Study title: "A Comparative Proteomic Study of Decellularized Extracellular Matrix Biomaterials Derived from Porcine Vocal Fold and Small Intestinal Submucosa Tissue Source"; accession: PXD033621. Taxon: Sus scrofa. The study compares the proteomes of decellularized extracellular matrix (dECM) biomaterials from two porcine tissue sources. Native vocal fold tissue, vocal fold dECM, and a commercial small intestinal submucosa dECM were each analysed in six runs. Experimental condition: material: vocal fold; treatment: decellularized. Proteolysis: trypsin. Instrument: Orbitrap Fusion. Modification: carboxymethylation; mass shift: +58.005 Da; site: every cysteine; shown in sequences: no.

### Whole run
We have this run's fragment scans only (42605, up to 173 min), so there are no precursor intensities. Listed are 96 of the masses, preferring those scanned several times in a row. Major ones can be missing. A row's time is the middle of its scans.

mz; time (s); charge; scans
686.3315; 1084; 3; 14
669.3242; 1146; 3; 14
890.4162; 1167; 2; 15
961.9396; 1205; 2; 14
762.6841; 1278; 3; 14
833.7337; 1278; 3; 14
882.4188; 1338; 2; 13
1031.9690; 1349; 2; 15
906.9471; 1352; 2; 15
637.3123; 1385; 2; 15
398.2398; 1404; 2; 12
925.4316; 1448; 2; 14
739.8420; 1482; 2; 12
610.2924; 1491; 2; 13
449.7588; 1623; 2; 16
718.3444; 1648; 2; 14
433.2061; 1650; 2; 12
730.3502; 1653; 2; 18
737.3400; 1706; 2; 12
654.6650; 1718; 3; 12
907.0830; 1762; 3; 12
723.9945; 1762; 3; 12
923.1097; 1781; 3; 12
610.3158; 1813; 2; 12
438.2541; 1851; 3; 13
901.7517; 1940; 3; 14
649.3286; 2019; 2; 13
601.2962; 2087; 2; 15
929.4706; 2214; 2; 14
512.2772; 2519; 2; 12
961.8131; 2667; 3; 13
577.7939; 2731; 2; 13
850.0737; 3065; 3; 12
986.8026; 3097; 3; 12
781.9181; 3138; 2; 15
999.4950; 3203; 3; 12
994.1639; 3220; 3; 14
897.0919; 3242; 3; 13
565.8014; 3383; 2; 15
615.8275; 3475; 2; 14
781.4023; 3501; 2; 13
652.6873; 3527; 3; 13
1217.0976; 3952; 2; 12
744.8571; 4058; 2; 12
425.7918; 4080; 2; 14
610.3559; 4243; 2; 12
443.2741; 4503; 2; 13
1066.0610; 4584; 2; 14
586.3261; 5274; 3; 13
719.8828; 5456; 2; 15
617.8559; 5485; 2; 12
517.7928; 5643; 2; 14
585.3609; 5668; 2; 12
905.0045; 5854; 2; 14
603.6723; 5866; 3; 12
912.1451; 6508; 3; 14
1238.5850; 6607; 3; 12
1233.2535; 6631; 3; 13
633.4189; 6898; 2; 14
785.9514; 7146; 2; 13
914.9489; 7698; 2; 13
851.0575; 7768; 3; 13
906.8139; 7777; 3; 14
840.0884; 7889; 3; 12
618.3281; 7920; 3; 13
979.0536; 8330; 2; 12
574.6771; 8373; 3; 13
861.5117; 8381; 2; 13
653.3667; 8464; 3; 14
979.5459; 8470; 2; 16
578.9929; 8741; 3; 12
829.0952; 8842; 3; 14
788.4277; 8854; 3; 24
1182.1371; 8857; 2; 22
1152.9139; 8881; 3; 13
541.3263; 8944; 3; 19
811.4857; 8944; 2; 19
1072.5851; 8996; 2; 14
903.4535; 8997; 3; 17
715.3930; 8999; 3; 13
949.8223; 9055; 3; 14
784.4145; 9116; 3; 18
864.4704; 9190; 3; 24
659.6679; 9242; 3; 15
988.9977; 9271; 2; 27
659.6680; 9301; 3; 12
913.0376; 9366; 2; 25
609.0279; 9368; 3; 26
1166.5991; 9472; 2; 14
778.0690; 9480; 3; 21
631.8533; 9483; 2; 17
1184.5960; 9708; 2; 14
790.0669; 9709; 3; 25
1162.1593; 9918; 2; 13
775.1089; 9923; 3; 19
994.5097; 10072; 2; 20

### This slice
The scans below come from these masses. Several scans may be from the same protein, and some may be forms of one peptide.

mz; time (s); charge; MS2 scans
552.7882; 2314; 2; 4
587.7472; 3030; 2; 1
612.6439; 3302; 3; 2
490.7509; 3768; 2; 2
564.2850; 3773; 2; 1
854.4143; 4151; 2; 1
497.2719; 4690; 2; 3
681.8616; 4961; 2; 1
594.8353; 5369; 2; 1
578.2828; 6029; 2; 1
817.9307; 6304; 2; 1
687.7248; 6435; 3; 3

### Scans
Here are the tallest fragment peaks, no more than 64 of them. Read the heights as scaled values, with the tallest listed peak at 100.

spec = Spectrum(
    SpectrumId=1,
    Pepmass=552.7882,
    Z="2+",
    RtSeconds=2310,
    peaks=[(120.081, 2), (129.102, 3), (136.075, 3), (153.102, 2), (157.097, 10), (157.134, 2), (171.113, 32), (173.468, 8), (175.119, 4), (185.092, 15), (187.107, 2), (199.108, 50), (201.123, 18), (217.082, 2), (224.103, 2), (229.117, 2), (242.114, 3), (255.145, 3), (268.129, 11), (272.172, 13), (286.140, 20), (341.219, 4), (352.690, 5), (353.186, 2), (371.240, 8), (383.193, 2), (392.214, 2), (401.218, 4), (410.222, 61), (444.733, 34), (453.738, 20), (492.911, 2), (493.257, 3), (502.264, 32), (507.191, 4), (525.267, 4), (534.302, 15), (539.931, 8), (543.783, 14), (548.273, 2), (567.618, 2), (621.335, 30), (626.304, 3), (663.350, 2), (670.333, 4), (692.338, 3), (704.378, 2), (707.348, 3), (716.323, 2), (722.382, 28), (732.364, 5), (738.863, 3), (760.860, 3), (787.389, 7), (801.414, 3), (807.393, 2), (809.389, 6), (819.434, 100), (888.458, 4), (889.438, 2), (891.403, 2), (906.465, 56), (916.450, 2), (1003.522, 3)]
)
Potential peptides:
* TPSPTSYVPR, very high
Protein: glucuronosyltransferase (UGT1A6, A0A8D2A0Q9)
Explained peaks:
mz,ion
136.08,Imm-Y
157.10,internal PS-CO
171.11,a(2)
175.12,y(1)
185.09,internal PS
199.11,b(2)
255.15,y(2)-NH3
268.13,b(3)-H2O
272.17,y(2)
286.14,b(3)
352.69,y(6)-H2O++
371.24,y(3)
383.19,b(4)
401.22,y(7)-H2O++
410.22,y(7)++
444.73,y(8)-H2O++
453.74,y(8)++
493.26,y(9)-H2O++
502.26,y(9)++
534.30,y(4)
543.78,p-H2O++
548.27,internal PTSYV
621.34,y(5)
704.38,y(6)-H2O
716.32,b(7)-H2O
722.38,y(6)
819.43,y(7)
888.46,y(8)-H2O
889.44,y(8)-NH3
906.47,y(8)
1003.52,y(9)

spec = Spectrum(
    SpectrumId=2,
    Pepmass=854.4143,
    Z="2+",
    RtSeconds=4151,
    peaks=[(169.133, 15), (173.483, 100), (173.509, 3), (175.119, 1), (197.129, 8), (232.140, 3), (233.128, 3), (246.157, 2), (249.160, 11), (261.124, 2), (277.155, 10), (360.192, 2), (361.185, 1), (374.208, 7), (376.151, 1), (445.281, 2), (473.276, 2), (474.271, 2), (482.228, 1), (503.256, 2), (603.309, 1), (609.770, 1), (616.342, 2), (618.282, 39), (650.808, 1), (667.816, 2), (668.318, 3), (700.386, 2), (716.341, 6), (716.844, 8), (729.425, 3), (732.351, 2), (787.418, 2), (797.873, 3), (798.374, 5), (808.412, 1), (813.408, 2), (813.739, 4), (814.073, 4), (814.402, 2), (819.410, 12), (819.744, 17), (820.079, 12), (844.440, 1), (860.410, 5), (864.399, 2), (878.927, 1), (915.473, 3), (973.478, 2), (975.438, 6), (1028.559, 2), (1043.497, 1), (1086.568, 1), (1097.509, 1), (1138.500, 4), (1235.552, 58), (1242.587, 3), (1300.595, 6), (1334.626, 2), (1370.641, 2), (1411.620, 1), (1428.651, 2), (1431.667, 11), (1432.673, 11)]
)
Potential peptides:
* IYPVPYDQEELEGR, very high
Protein: glucuronosyltransferase (UGT1A6, A0A8D2A0Q9)
Explained peaks:
mz,ion
169.13,internal PV-CO
175.12,y(1)
197.13,internal PV
232.14,y(2)
233.13,internal YP-CO
249.16,a(2)
261.12,internal YP
277.16,b(2)
360.19,internal YPV
361.19,y(3)
374.21,b(3)
376.15,internal PYD
445.28,a(4)
473.28,b(4)
474.27,y(4)
603.31,y(5)
609.77,y(10)-NH3++
618.28,y(10)++
667.82,y(11)++
668.32,y(11)++ isotope
716.34,y(12)++
716.84,y(12)++ isotope
732.35,y(6)
797.87,y(13)++
798.37,y(13)++ isotope
860.41,y(7)
975.44,y(8)
1138.50,y(9)
1235.55,y(10)
1334.63,y(11)
1431.67,y(12)
1432.67,y(12) isotope

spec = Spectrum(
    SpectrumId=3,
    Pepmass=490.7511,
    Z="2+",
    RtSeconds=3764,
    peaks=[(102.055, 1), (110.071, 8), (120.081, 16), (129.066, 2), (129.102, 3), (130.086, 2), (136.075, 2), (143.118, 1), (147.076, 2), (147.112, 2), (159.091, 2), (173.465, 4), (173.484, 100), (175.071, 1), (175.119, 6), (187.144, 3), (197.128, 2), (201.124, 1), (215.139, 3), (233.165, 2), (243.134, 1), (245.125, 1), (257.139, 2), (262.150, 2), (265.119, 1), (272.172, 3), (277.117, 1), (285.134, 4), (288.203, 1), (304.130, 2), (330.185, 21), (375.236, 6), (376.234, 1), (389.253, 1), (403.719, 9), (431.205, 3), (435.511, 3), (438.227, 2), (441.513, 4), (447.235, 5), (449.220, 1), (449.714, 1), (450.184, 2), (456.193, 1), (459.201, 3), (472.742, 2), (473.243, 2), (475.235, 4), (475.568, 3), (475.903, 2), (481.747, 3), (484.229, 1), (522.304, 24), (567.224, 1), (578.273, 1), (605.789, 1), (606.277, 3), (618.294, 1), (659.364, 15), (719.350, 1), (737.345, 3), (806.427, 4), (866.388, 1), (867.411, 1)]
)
Potential peptides:
* SSFHFLSR, very high
Protein: Scavenger receptor cysteine-rich domain-containing protein DMBT1 (DMBT1, Q4A3R3)
Explained peaks:
mz,ion
110.07,Imm-H
120.08,Imm-F
147.08,a(2)
175.07,b(2)
175.12,y(1)
201.12,internal LS
245.13,y(2)-NH3
257.14,internal FH-CO
262.15,y(2)
285.13,internal FH
304.13,b(3)-H2O
330.19,y(5)++
375.24,y(3)
403.72,y(6)++
431.21,a(4)
438.23,y(7)-H2O++
447.24,y(7)++
459.20,b(4)
481.75,p-H2O++
522.30,y(4)
578.27,a(5)
606.28,b(5)
659.36,y(5)
719.35,b(6)
806.43,y(6)

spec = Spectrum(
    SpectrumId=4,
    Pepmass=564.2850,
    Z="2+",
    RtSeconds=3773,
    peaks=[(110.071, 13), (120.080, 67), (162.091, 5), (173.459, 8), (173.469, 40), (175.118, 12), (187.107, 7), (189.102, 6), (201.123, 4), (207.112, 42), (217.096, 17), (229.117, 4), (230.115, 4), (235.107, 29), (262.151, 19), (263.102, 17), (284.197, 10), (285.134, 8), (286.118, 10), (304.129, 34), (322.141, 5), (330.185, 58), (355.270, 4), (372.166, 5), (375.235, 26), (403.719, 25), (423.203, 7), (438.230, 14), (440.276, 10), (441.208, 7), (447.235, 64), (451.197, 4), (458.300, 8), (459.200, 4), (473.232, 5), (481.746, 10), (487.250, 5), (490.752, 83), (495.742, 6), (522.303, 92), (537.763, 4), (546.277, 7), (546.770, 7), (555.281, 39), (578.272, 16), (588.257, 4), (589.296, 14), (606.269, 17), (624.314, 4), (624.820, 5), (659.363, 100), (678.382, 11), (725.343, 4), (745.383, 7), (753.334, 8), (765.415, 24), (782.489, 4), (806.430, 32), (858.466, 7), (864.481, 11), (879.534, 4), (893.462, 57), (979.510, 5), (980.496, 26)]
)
Relative to scan 3, this peptide measures about 147.07 Da heavier. Recurring here: scan 3's y(2), y(3), y(4), y(5), y(5)++, y(6), y(6)++ and y(7)++. Shifted by that mass: scan 3's b(2) to 322.14 (b(3) here), b(4) to 606.27 (b(5) here), b(5) to 753.33 (b(6) here).
Potential peptides:
* FSSFHFLSR, very high
Protein: Scavenger receptor cysteine-rich domain-containing protein DMBT1 (DMBT1, Q4A3R3)
Explained peaks:
mz,ion
110.07,Imm-H
120.08,Imm-F
175.12,y(1)
201.12,internal LS
207.11,a(2)
217.10,b(2)-H2O
235.11,b(2)
262.15,y(2)
285.13,internal FH
304.13,b(3)-H2O
322.14,b(3)
330.19,y(5)++
372.17,internal SFH
375.24,y(3)
403.72,y(6)++
438.23,y(7)-H2O++
447.24,y(7)++
451.20,b(4)-H2O
459.20,internal SSFH
481.75,y(8)-H2O++
490.75,y(8)++
522.30,y(4)
555.28,p-H2O++
578.27,a(5)
588.26,b(5)-H2O
606.27,b(5)
659.36,y(5)
725.34,a(6)
753.33,b(6)
806.43,y(6)
893.46,y(7)
980.50,y(8)
Likely co-fragmented peptide: FDVSGYPTIK (2+, m/z 563.79): b(2) 263.10, y(4) 458.30, y(6) 678.38, y(7) 765.42, y(8) 864.48, y(9) 979.51

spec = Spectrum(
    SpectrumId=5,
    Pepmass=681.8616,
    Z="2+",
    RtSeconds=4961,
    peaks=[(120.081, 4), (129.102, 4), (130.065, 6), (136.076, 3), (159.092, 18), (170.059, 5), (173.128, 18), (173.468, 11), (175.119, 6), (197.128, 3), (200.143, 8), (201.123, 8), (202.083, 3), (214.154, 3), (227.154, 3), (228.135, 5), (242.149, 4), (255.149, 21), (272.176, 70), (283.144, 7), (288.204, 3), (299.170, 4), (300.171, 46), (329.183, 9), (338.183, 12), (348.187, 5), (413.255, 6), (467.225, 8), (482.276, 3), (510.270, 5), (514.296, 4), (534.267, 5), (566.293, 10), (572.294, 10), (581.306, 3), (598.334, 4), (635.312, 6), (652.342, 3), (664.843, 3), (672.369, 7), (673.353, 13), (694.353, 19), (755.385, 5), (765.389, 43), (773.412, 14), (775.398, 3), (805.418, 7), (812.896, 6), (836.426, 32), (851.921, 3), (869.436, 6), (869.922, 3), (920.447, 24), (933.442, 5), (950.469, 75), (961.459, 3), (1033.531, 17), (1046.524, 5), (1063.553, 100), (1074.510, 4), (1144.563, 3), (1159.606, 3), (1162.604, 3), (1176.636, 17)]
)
Potential peptides:
* WLLNAAQVEYR, very high
Protein: glucuronosyltransferase (UGT1A6, A0A8D2A0Q9)
Explained peaks:
mz,ion
136.08,Imm-Y
159.09,Imm-W
175.12,y(1)
228.14,internal LN
272.18,a(2)
299.17,internal LNA
300.17,b(2)
338.18,y(2)
413.26,b(3)
467.23,y(3)
510.27,b(4)-NH3
566.29,y(4)
581.31,b(5)-NH3
598.33,b(5)
652.34,b(6)-NH3
673.35,p-NH3++
694.35,y(5)
765.39,y(6)
836.43,y(7)
933.44,y(8)-NH3
950.47,y(8)
1046.52,y(9)-NH3
1063.55,y(9)
1159.61,y(10)-NH3
1176.64,y(10)

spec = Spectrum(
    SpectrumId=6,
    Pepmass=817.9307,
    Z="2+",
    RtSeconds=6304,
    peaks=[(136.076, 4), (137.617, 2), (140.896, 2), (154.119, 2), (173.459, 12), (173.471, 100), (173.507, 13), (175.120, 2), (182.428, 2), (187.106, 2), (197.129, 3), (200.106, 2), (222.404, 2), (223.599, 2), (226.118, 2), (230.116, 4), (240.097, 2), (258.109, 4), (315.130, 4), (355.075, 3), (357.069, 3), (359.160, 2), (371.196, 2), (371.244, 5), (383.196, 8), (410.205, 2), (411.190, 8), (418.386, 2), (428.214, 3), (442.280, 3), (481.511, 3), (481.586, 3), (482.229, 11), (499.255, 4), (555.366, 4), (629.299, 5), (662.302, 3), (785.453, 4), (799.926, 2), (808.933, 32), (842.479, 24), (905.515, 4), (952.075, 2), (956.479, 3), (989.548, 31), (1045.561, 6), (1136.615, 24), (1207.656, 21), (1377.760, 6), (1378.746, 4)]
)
Potential peptides:
* QEGLAFFGTELAPVR, very high
Protein: PBX homeobox interacting protein 1 (PBXIP1, A0A8D1LQX8)
Explained peaks:
mz,ion
175.12,y(1)
197.13,internal PV
230.12,a(2)
240.10,b(2)-H2O
258.11,b(2)
315.13,b(3)
371.20,internal EGLA
371.24,y(3)
410.21,b(4)-H2O
411.19,b(4)-NH3
428.21,b(4)
442.28,y(4)
482.23,b(5)-NH3
499.26,b(5)
555.37,y(5)
629.30,b(6)-NH3
785.45,y(7)
808.93,p-H2O++
842.48,y(8)
989.55,y(9)
1136.62,y(10)
1207.66,y(11)
1377.76,y(13)

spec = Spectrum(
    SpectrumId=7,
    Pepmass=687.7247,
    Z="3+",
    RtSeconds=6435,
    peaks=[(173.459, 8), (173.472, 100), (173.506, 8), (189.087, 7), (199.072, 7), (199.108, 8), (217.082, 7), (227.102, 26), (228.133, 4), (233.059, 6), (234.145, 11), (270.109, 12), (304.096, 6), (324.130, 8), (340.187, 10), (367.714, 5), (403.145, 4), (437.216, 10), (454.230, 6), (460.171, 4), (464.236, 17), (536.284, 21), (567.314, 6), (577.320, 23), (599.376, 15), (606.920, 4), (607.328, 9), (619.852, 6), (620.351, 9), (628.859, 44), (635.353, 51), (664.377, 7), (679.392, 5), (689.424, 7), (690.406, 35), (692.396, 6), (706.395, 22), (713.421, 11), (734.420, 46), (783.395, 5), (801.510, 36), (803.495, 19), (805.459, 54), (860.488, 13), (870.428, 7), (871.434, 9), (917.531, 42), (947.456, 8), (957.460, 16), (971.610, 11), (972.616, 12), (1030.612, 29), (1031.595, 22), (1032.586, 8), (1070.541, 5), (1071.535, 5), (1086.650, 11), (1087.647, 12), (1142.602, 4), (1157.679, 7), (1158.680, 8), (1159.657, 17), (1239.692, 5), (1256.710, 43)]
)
Potential peptides:
* GHEIVVVAPEINLLLTESK, very high
Protein: glucuronosyltransferase (UGT1A6, A0A8D2A0Q9)
Explained peaks:
mz,ion
189.09,internal ES-CO
199.07,internal ES-H2O
199.11,internal PE-CO
217.08,internal ES
227.10,internal PE
228.13,internal IN
234.15,y(2)
324.13,b(3)
340.19,internal PEI
367.71,b(7)++
437.22,b(4)
454.23,internal PEIN
464.24,y(4)
536.28,b(5)
567.31,internal PEINL
577.32,y(5)
619.85,y(11)-H2O++
620.35,y(11)-NH3++
628.86,y(11)++
635.35,b(6)
664.38,y(12)++
690.41,y(6)
734.42,b(7)
803.50,y(7)
805.46,b(8)
917.53,y(8)
1030.61,y(9)
1159.66,y(10)
1239.69,y(11)-NH3
1256.71,y(11)

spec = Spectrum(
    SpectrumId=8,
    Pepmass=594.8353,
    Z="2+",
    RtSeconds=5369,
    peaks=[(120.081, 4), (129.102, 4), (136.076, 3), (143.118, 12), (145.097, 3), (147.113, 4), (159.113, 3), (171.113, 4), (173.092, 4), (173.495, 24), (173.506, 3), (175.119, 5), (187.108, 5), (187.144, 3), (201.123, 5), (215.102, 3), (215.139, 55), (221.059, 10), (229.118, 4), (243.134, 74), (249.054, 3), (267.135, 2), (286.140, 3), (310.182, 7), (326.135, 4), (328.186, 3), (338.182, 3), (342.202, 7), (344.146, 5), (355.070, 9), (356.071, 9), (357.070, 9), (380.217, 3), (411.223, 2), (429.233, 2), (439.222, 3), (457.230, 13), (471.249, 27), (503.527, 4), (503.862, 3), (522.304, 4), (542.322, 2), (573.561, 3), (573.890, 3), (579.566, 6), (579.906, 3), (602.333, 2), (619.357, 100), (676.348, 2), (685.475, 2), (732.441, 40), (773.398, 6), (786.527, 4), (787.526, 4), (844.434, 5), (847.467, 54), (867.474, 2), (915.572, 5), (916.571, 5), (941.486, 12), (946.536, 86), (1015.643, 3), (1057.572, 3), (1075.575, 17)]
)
Potential peptides:
* IEVDLPALYR, very high
Protein: glucuronosyltransferase (UGT1A6, A0A8D2A0Q9)
Explained peaks:
mz,ion
136.08,Imm-Y
175.12,y(1)
187.11,internal VD-CO
201.12,internal EV-CO
215.10,internal VD
215.14,a(2)
229.12,internal EV
243.13,b(2)
310.18,y(5)++
326.14,internal EVD-H2O
328.19,internal VDL
338.18,y(2)
342.20,b(3)
344.15,internal EVD
429.23,a(4)
439.22,b(4)-H2O
457.23,b(4)
522.30,y(4)
602.33,y(5)-NH3
619.36,y(5)
732.44,y(6)
847.47,y(7)
946.54,y(8)
1057.57,y(9)-H2O
1075.58,y(9)

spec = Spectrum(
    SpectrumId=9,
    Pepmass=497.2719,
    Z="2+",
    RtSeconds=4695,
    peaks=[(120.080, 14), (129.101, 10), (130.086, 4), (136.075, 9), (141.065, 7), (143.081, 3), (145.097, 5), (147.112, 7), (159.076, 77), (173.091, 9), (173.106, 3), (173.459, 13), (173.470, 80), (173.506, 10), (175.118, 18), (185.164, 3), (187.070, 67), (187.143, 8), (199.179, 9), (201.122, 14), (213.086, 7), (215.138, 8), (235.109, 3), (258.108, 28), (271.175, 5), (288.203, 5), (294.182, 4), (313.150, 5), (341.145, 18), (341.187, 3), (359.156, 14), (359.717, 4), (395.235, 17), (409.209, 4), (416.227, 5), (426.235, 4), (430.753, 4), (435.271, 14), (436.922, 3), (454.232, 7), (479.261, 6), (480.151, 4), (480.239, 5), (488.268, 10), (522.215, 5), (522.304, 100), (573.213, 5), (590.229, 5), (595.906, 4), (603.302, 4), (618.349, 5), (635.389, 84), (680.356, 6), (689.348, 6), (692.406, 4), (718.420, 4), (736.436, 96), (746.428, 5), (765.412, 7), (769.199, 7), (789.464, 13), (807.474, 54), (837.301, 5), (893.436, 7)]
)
Potential peptides:
* DAATLSFLR, very high
Protein: glucuronosyltransferase (UGT1A6, A0A8D2A0Q9)
Explained peaks:
mz,ion
120.08,Imm-F
143.08,internal AA
145.10,internal AT-CO
159.08,a(2)
173.09,internal AT
175.12,y(1)
187.07,b(2)
187.14,internal TL-CO
201.12,internal LS
215.14,internal TL
235.11,internal SF
258.11,b(3)
271.18,y(2)-NH3
288.20,y(2)
341.15,b(4)-H2O
359.16,b(4)
359.72,y(6)-H2O++
395.24,y(7)-H2O++
430.75,y(8)-H2O++
435.27,y(3)
454.23,b(5)-H2O
488.27,p-H2O++
522.30,y(4)
635.39,y(5)
718.42,y(6)-H2O
736.44,y(6)
789.46,y(7)-H2O
807.47,y(7)

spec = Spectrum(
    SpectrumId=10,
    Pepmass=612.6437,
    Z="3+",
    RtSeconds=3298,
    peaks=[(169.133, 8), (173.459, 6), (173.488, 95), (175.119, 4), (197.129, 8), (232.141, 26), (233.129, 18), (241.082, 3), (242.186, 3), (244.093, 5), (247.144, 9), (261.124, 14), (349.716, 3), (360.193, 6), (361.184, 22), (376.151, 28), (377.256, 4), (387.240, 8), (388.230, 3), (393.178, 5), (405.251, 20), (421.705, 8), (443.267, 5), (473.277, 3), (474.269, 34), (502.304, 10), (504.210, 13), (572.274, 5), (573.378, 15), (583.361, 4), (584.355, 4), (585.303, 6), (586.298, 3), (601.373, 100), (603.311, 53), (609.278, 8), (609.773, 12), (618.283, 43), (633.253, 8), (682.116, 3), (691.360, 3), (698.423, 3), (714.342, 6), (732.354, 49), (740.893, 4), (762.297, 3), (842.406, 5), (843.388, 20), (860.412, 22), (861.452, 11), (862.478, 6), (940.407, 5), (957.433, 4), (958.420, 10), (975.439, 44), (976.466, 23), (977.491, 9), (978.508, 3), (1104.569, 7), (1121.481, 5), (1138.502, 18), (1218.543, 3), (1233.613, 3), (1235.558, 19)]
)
Compared with scan 2, this peptide measures about 128.10 Da heavier. Shared peaks include scan 2's y(4), y(5), y(6), y(7), y(8), y(9), y(10) and y(10)++. Shifted by that mass: scan 2's b(2) to 405.25 (b(3) here), b(3) to 502.30 (b(4) here), b(4) to 601.37 (b(5) here).
Potential peptides:
* KIYPVPYDQEELEGR, very high
Protein: glucuronosyltransferase (UGT1A6, A0A8D2A0Q9)
Explained peaks:
mz,ion
169.13,internal PV-CO
175.12,y(1)
197.13,internal PV
232.14,y(2)
233.13,internal YP-CO
242.19,b(2)
244.09,internal DQ
261.12,internal YP
349.72,b(6)++
360.19,internal YPV
361.18,y(3)
376.15,internal PYD
377.26,a(3)
387.24,b(3)-H2O
405.25,b(3)
421.71,y(7)-H2O++
473.28,internal IYPV
474.27,y(4)
502.30,b(4)
504.21,internal PYDQ
572.27,internal PVPYD
573.38,a(5)
583.36,b(5)-H2O
585.30,y(5)-H2O
601.37,b(5)
603.31,y(5)
609.28,y(10)-H2O++
609.77,y(10)-NH3++
618.28,y(10)++
633.25,internal PYDQE
698.42,b(6)
714.34,y(6)-H2O
732.35,y(6)
762.30,internal PYDQEE
842.41,y(7)-H2O
843.39,y(7)-NH3
860.41,y(7)
957.43,y(8)-H2O
958.42,y(8)-NH3
975.44,y(8)
1104.57,b(9)
1121.48,y(9)-NH3
1138.50,y(9)
1233.61,b(10)
1235.56,y(10)

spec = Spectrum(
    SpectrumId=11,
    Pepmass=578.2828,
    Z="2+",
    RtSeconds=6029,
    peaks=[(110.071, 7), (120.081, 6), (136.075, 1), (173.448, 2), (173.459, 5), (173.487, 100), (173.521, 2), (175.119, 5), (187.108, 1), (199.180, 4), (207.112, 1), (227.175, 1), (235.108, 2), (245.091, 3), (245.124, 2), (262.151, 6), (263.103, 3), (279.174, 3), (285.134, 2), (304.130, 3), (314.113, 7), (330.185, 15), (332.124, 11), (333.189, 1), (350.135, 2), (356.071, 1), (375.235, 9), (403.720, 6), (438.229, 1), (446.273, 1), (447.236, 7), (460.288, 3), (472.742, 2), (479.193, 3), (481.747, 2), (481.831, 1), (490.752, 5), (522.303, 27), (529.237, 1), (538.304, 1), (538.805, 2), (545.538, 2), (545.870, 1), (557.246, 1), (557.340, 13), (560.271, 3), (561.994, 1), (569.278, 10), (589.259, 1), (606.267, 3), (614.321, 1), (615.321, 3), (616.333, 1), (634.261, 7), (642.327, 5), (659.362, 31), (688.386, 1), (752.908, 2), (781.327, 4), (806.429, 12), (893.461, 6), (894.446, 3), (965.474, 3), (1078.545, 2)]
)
Relative to scan 4, this peptide measures about 28.00 Da heavier. Recurring here: scan 4's y(4), y(5), y(5)++, y(6), y(6)++, y(7), y(7)++ and y(8)++. Moved by the same mass: that scan's b(2) to 263.10, b(3) to 350.14, b(5) to 634.26, b(6) to 781.33.
Potential peptides:
* [+27.9949]-FSSFHFLSR, high
Protein: Scavenger receptor cysteine-rich domain-containing protein DMBT1 (DMBT1, Q4A3R3)
Explained peaks:
mz,ion
110.07,Imm-H
120.08,Imm-F
175.12,y(1)
235.11,a(2)
245.09,b(2)-H2O
245.12,y(2)-NH3
262.15,y(2)
263.10,b(2)
285.13,internal FH
330.19,y(5)++
332.12,b(3)-H2O
350.14,b(3)
375.24,y(3)
403.72,y(6)++
438.23,y(7)-H2O++
447.24,y(7)++
479.19,b(4)-H2O
481.75,y(8)-H2O++
490.75,y(8)++
522.30,y(4)
569.28,p-H2O++
606.27,a(5)
634.26,b(5)
659.36,y(5)
781.33,b(6)
806.43,y(6)
893.46,y(7)

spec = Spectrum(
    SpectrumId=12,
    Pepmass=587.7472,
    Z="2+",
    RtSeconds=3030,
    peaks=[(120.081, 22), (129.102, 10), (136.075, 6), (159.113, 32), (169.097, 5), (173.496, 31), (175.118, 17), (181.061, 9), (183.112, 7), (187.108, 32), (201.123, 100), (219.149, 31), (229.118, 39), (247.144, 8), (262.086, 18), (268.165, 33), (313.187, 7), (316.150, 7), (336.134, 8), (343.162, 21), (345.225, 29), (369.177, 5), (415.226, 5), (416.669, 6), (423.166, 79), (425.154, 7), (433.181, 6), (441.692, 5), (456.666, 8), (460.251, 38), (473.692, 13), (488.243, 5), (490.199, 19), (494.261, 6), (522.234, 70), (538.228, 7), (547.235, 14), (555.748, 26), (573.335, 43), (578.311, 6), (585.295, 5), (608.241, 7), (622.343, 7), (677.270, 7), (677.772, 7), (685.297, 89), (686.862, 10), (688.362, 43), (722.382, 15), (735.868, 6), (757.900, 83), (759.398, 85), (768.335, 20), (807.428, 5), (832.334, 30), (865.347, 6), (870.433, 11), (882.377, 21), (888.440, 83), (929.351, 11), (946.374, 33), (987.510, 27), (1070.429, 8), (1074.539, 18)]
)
Potential peptides:
* DLNM[+15.9949]YVSCR, very high
Protein: Scavenger receptor cysteine-rich domain-containing protein DMBT1 (DMBT1, Q4A3R3)
Explained peaks:
mz,ion
136.08,Imm-Y
175.12,y(1)
201.12,a(2)
229.12,b(2)
336.13,y(2)
343.16,b(3)
416.67,y(6)++
423.17,y(3)
441.69,y(7)-CH4SO++
473.69,y(7)++
490.20,b(4)
522.23,y(4)
555.75,p-CH4SO++
685.30,y(5)
768.34,y(6)-CH4SO
832.33,y(6)
882.38,y(7)-CH4SO
929.35,y(7)-NH3
946.37,y(7)

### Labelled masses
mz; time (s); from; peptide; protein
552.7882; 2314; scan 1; TPSPTSYVPR; UGT1A6
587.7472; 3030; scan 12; DLNM[+15.9949]YVSCR; DMBT1
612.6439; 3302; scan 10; KIYPVPYDQEELEGR; UGT1A6
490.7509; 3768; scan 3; SSFHFLSR; DMBT1
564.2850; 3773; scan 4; FSSFHFLSR; DMBT1
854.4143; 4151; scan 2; IYPVPYDQEELEGR; UGT1A6
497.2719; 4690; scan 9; DAATLSFLR; UGT1A6
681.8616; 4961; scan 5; WLLNAAQVEYR; UGT1A6
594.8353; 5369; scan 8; IEVDLPALYR; UGT1A6
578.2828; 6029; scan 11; [+27.9949]-FSSFHFLSR; DMBT1
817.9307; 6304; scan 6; QEGLAFFGTELAPVR; PBXIP1
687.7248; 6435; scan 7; GHEIVVVAPEINLLLTESK; UGT1A6

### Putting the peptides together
- Scans 1, 2, 5, 7, 8, 9 and 10: 7 peptides of glucuronosyltransferase (UGT1A6, A0A8D2A0Q9). These scans cover residues 53-71, 76-90, 103-113, 132-140, 185-194 and 239-248 of its 815 residues.
- Scans 3, 4, 11 and 12: 3 peptides of Scavenger receptor cysteine-rich domain-containing protein DMBT1 (DMBT1, Q4A3R3). These scans cover residues 955-963 and 1081-1089 of its 1204 residues.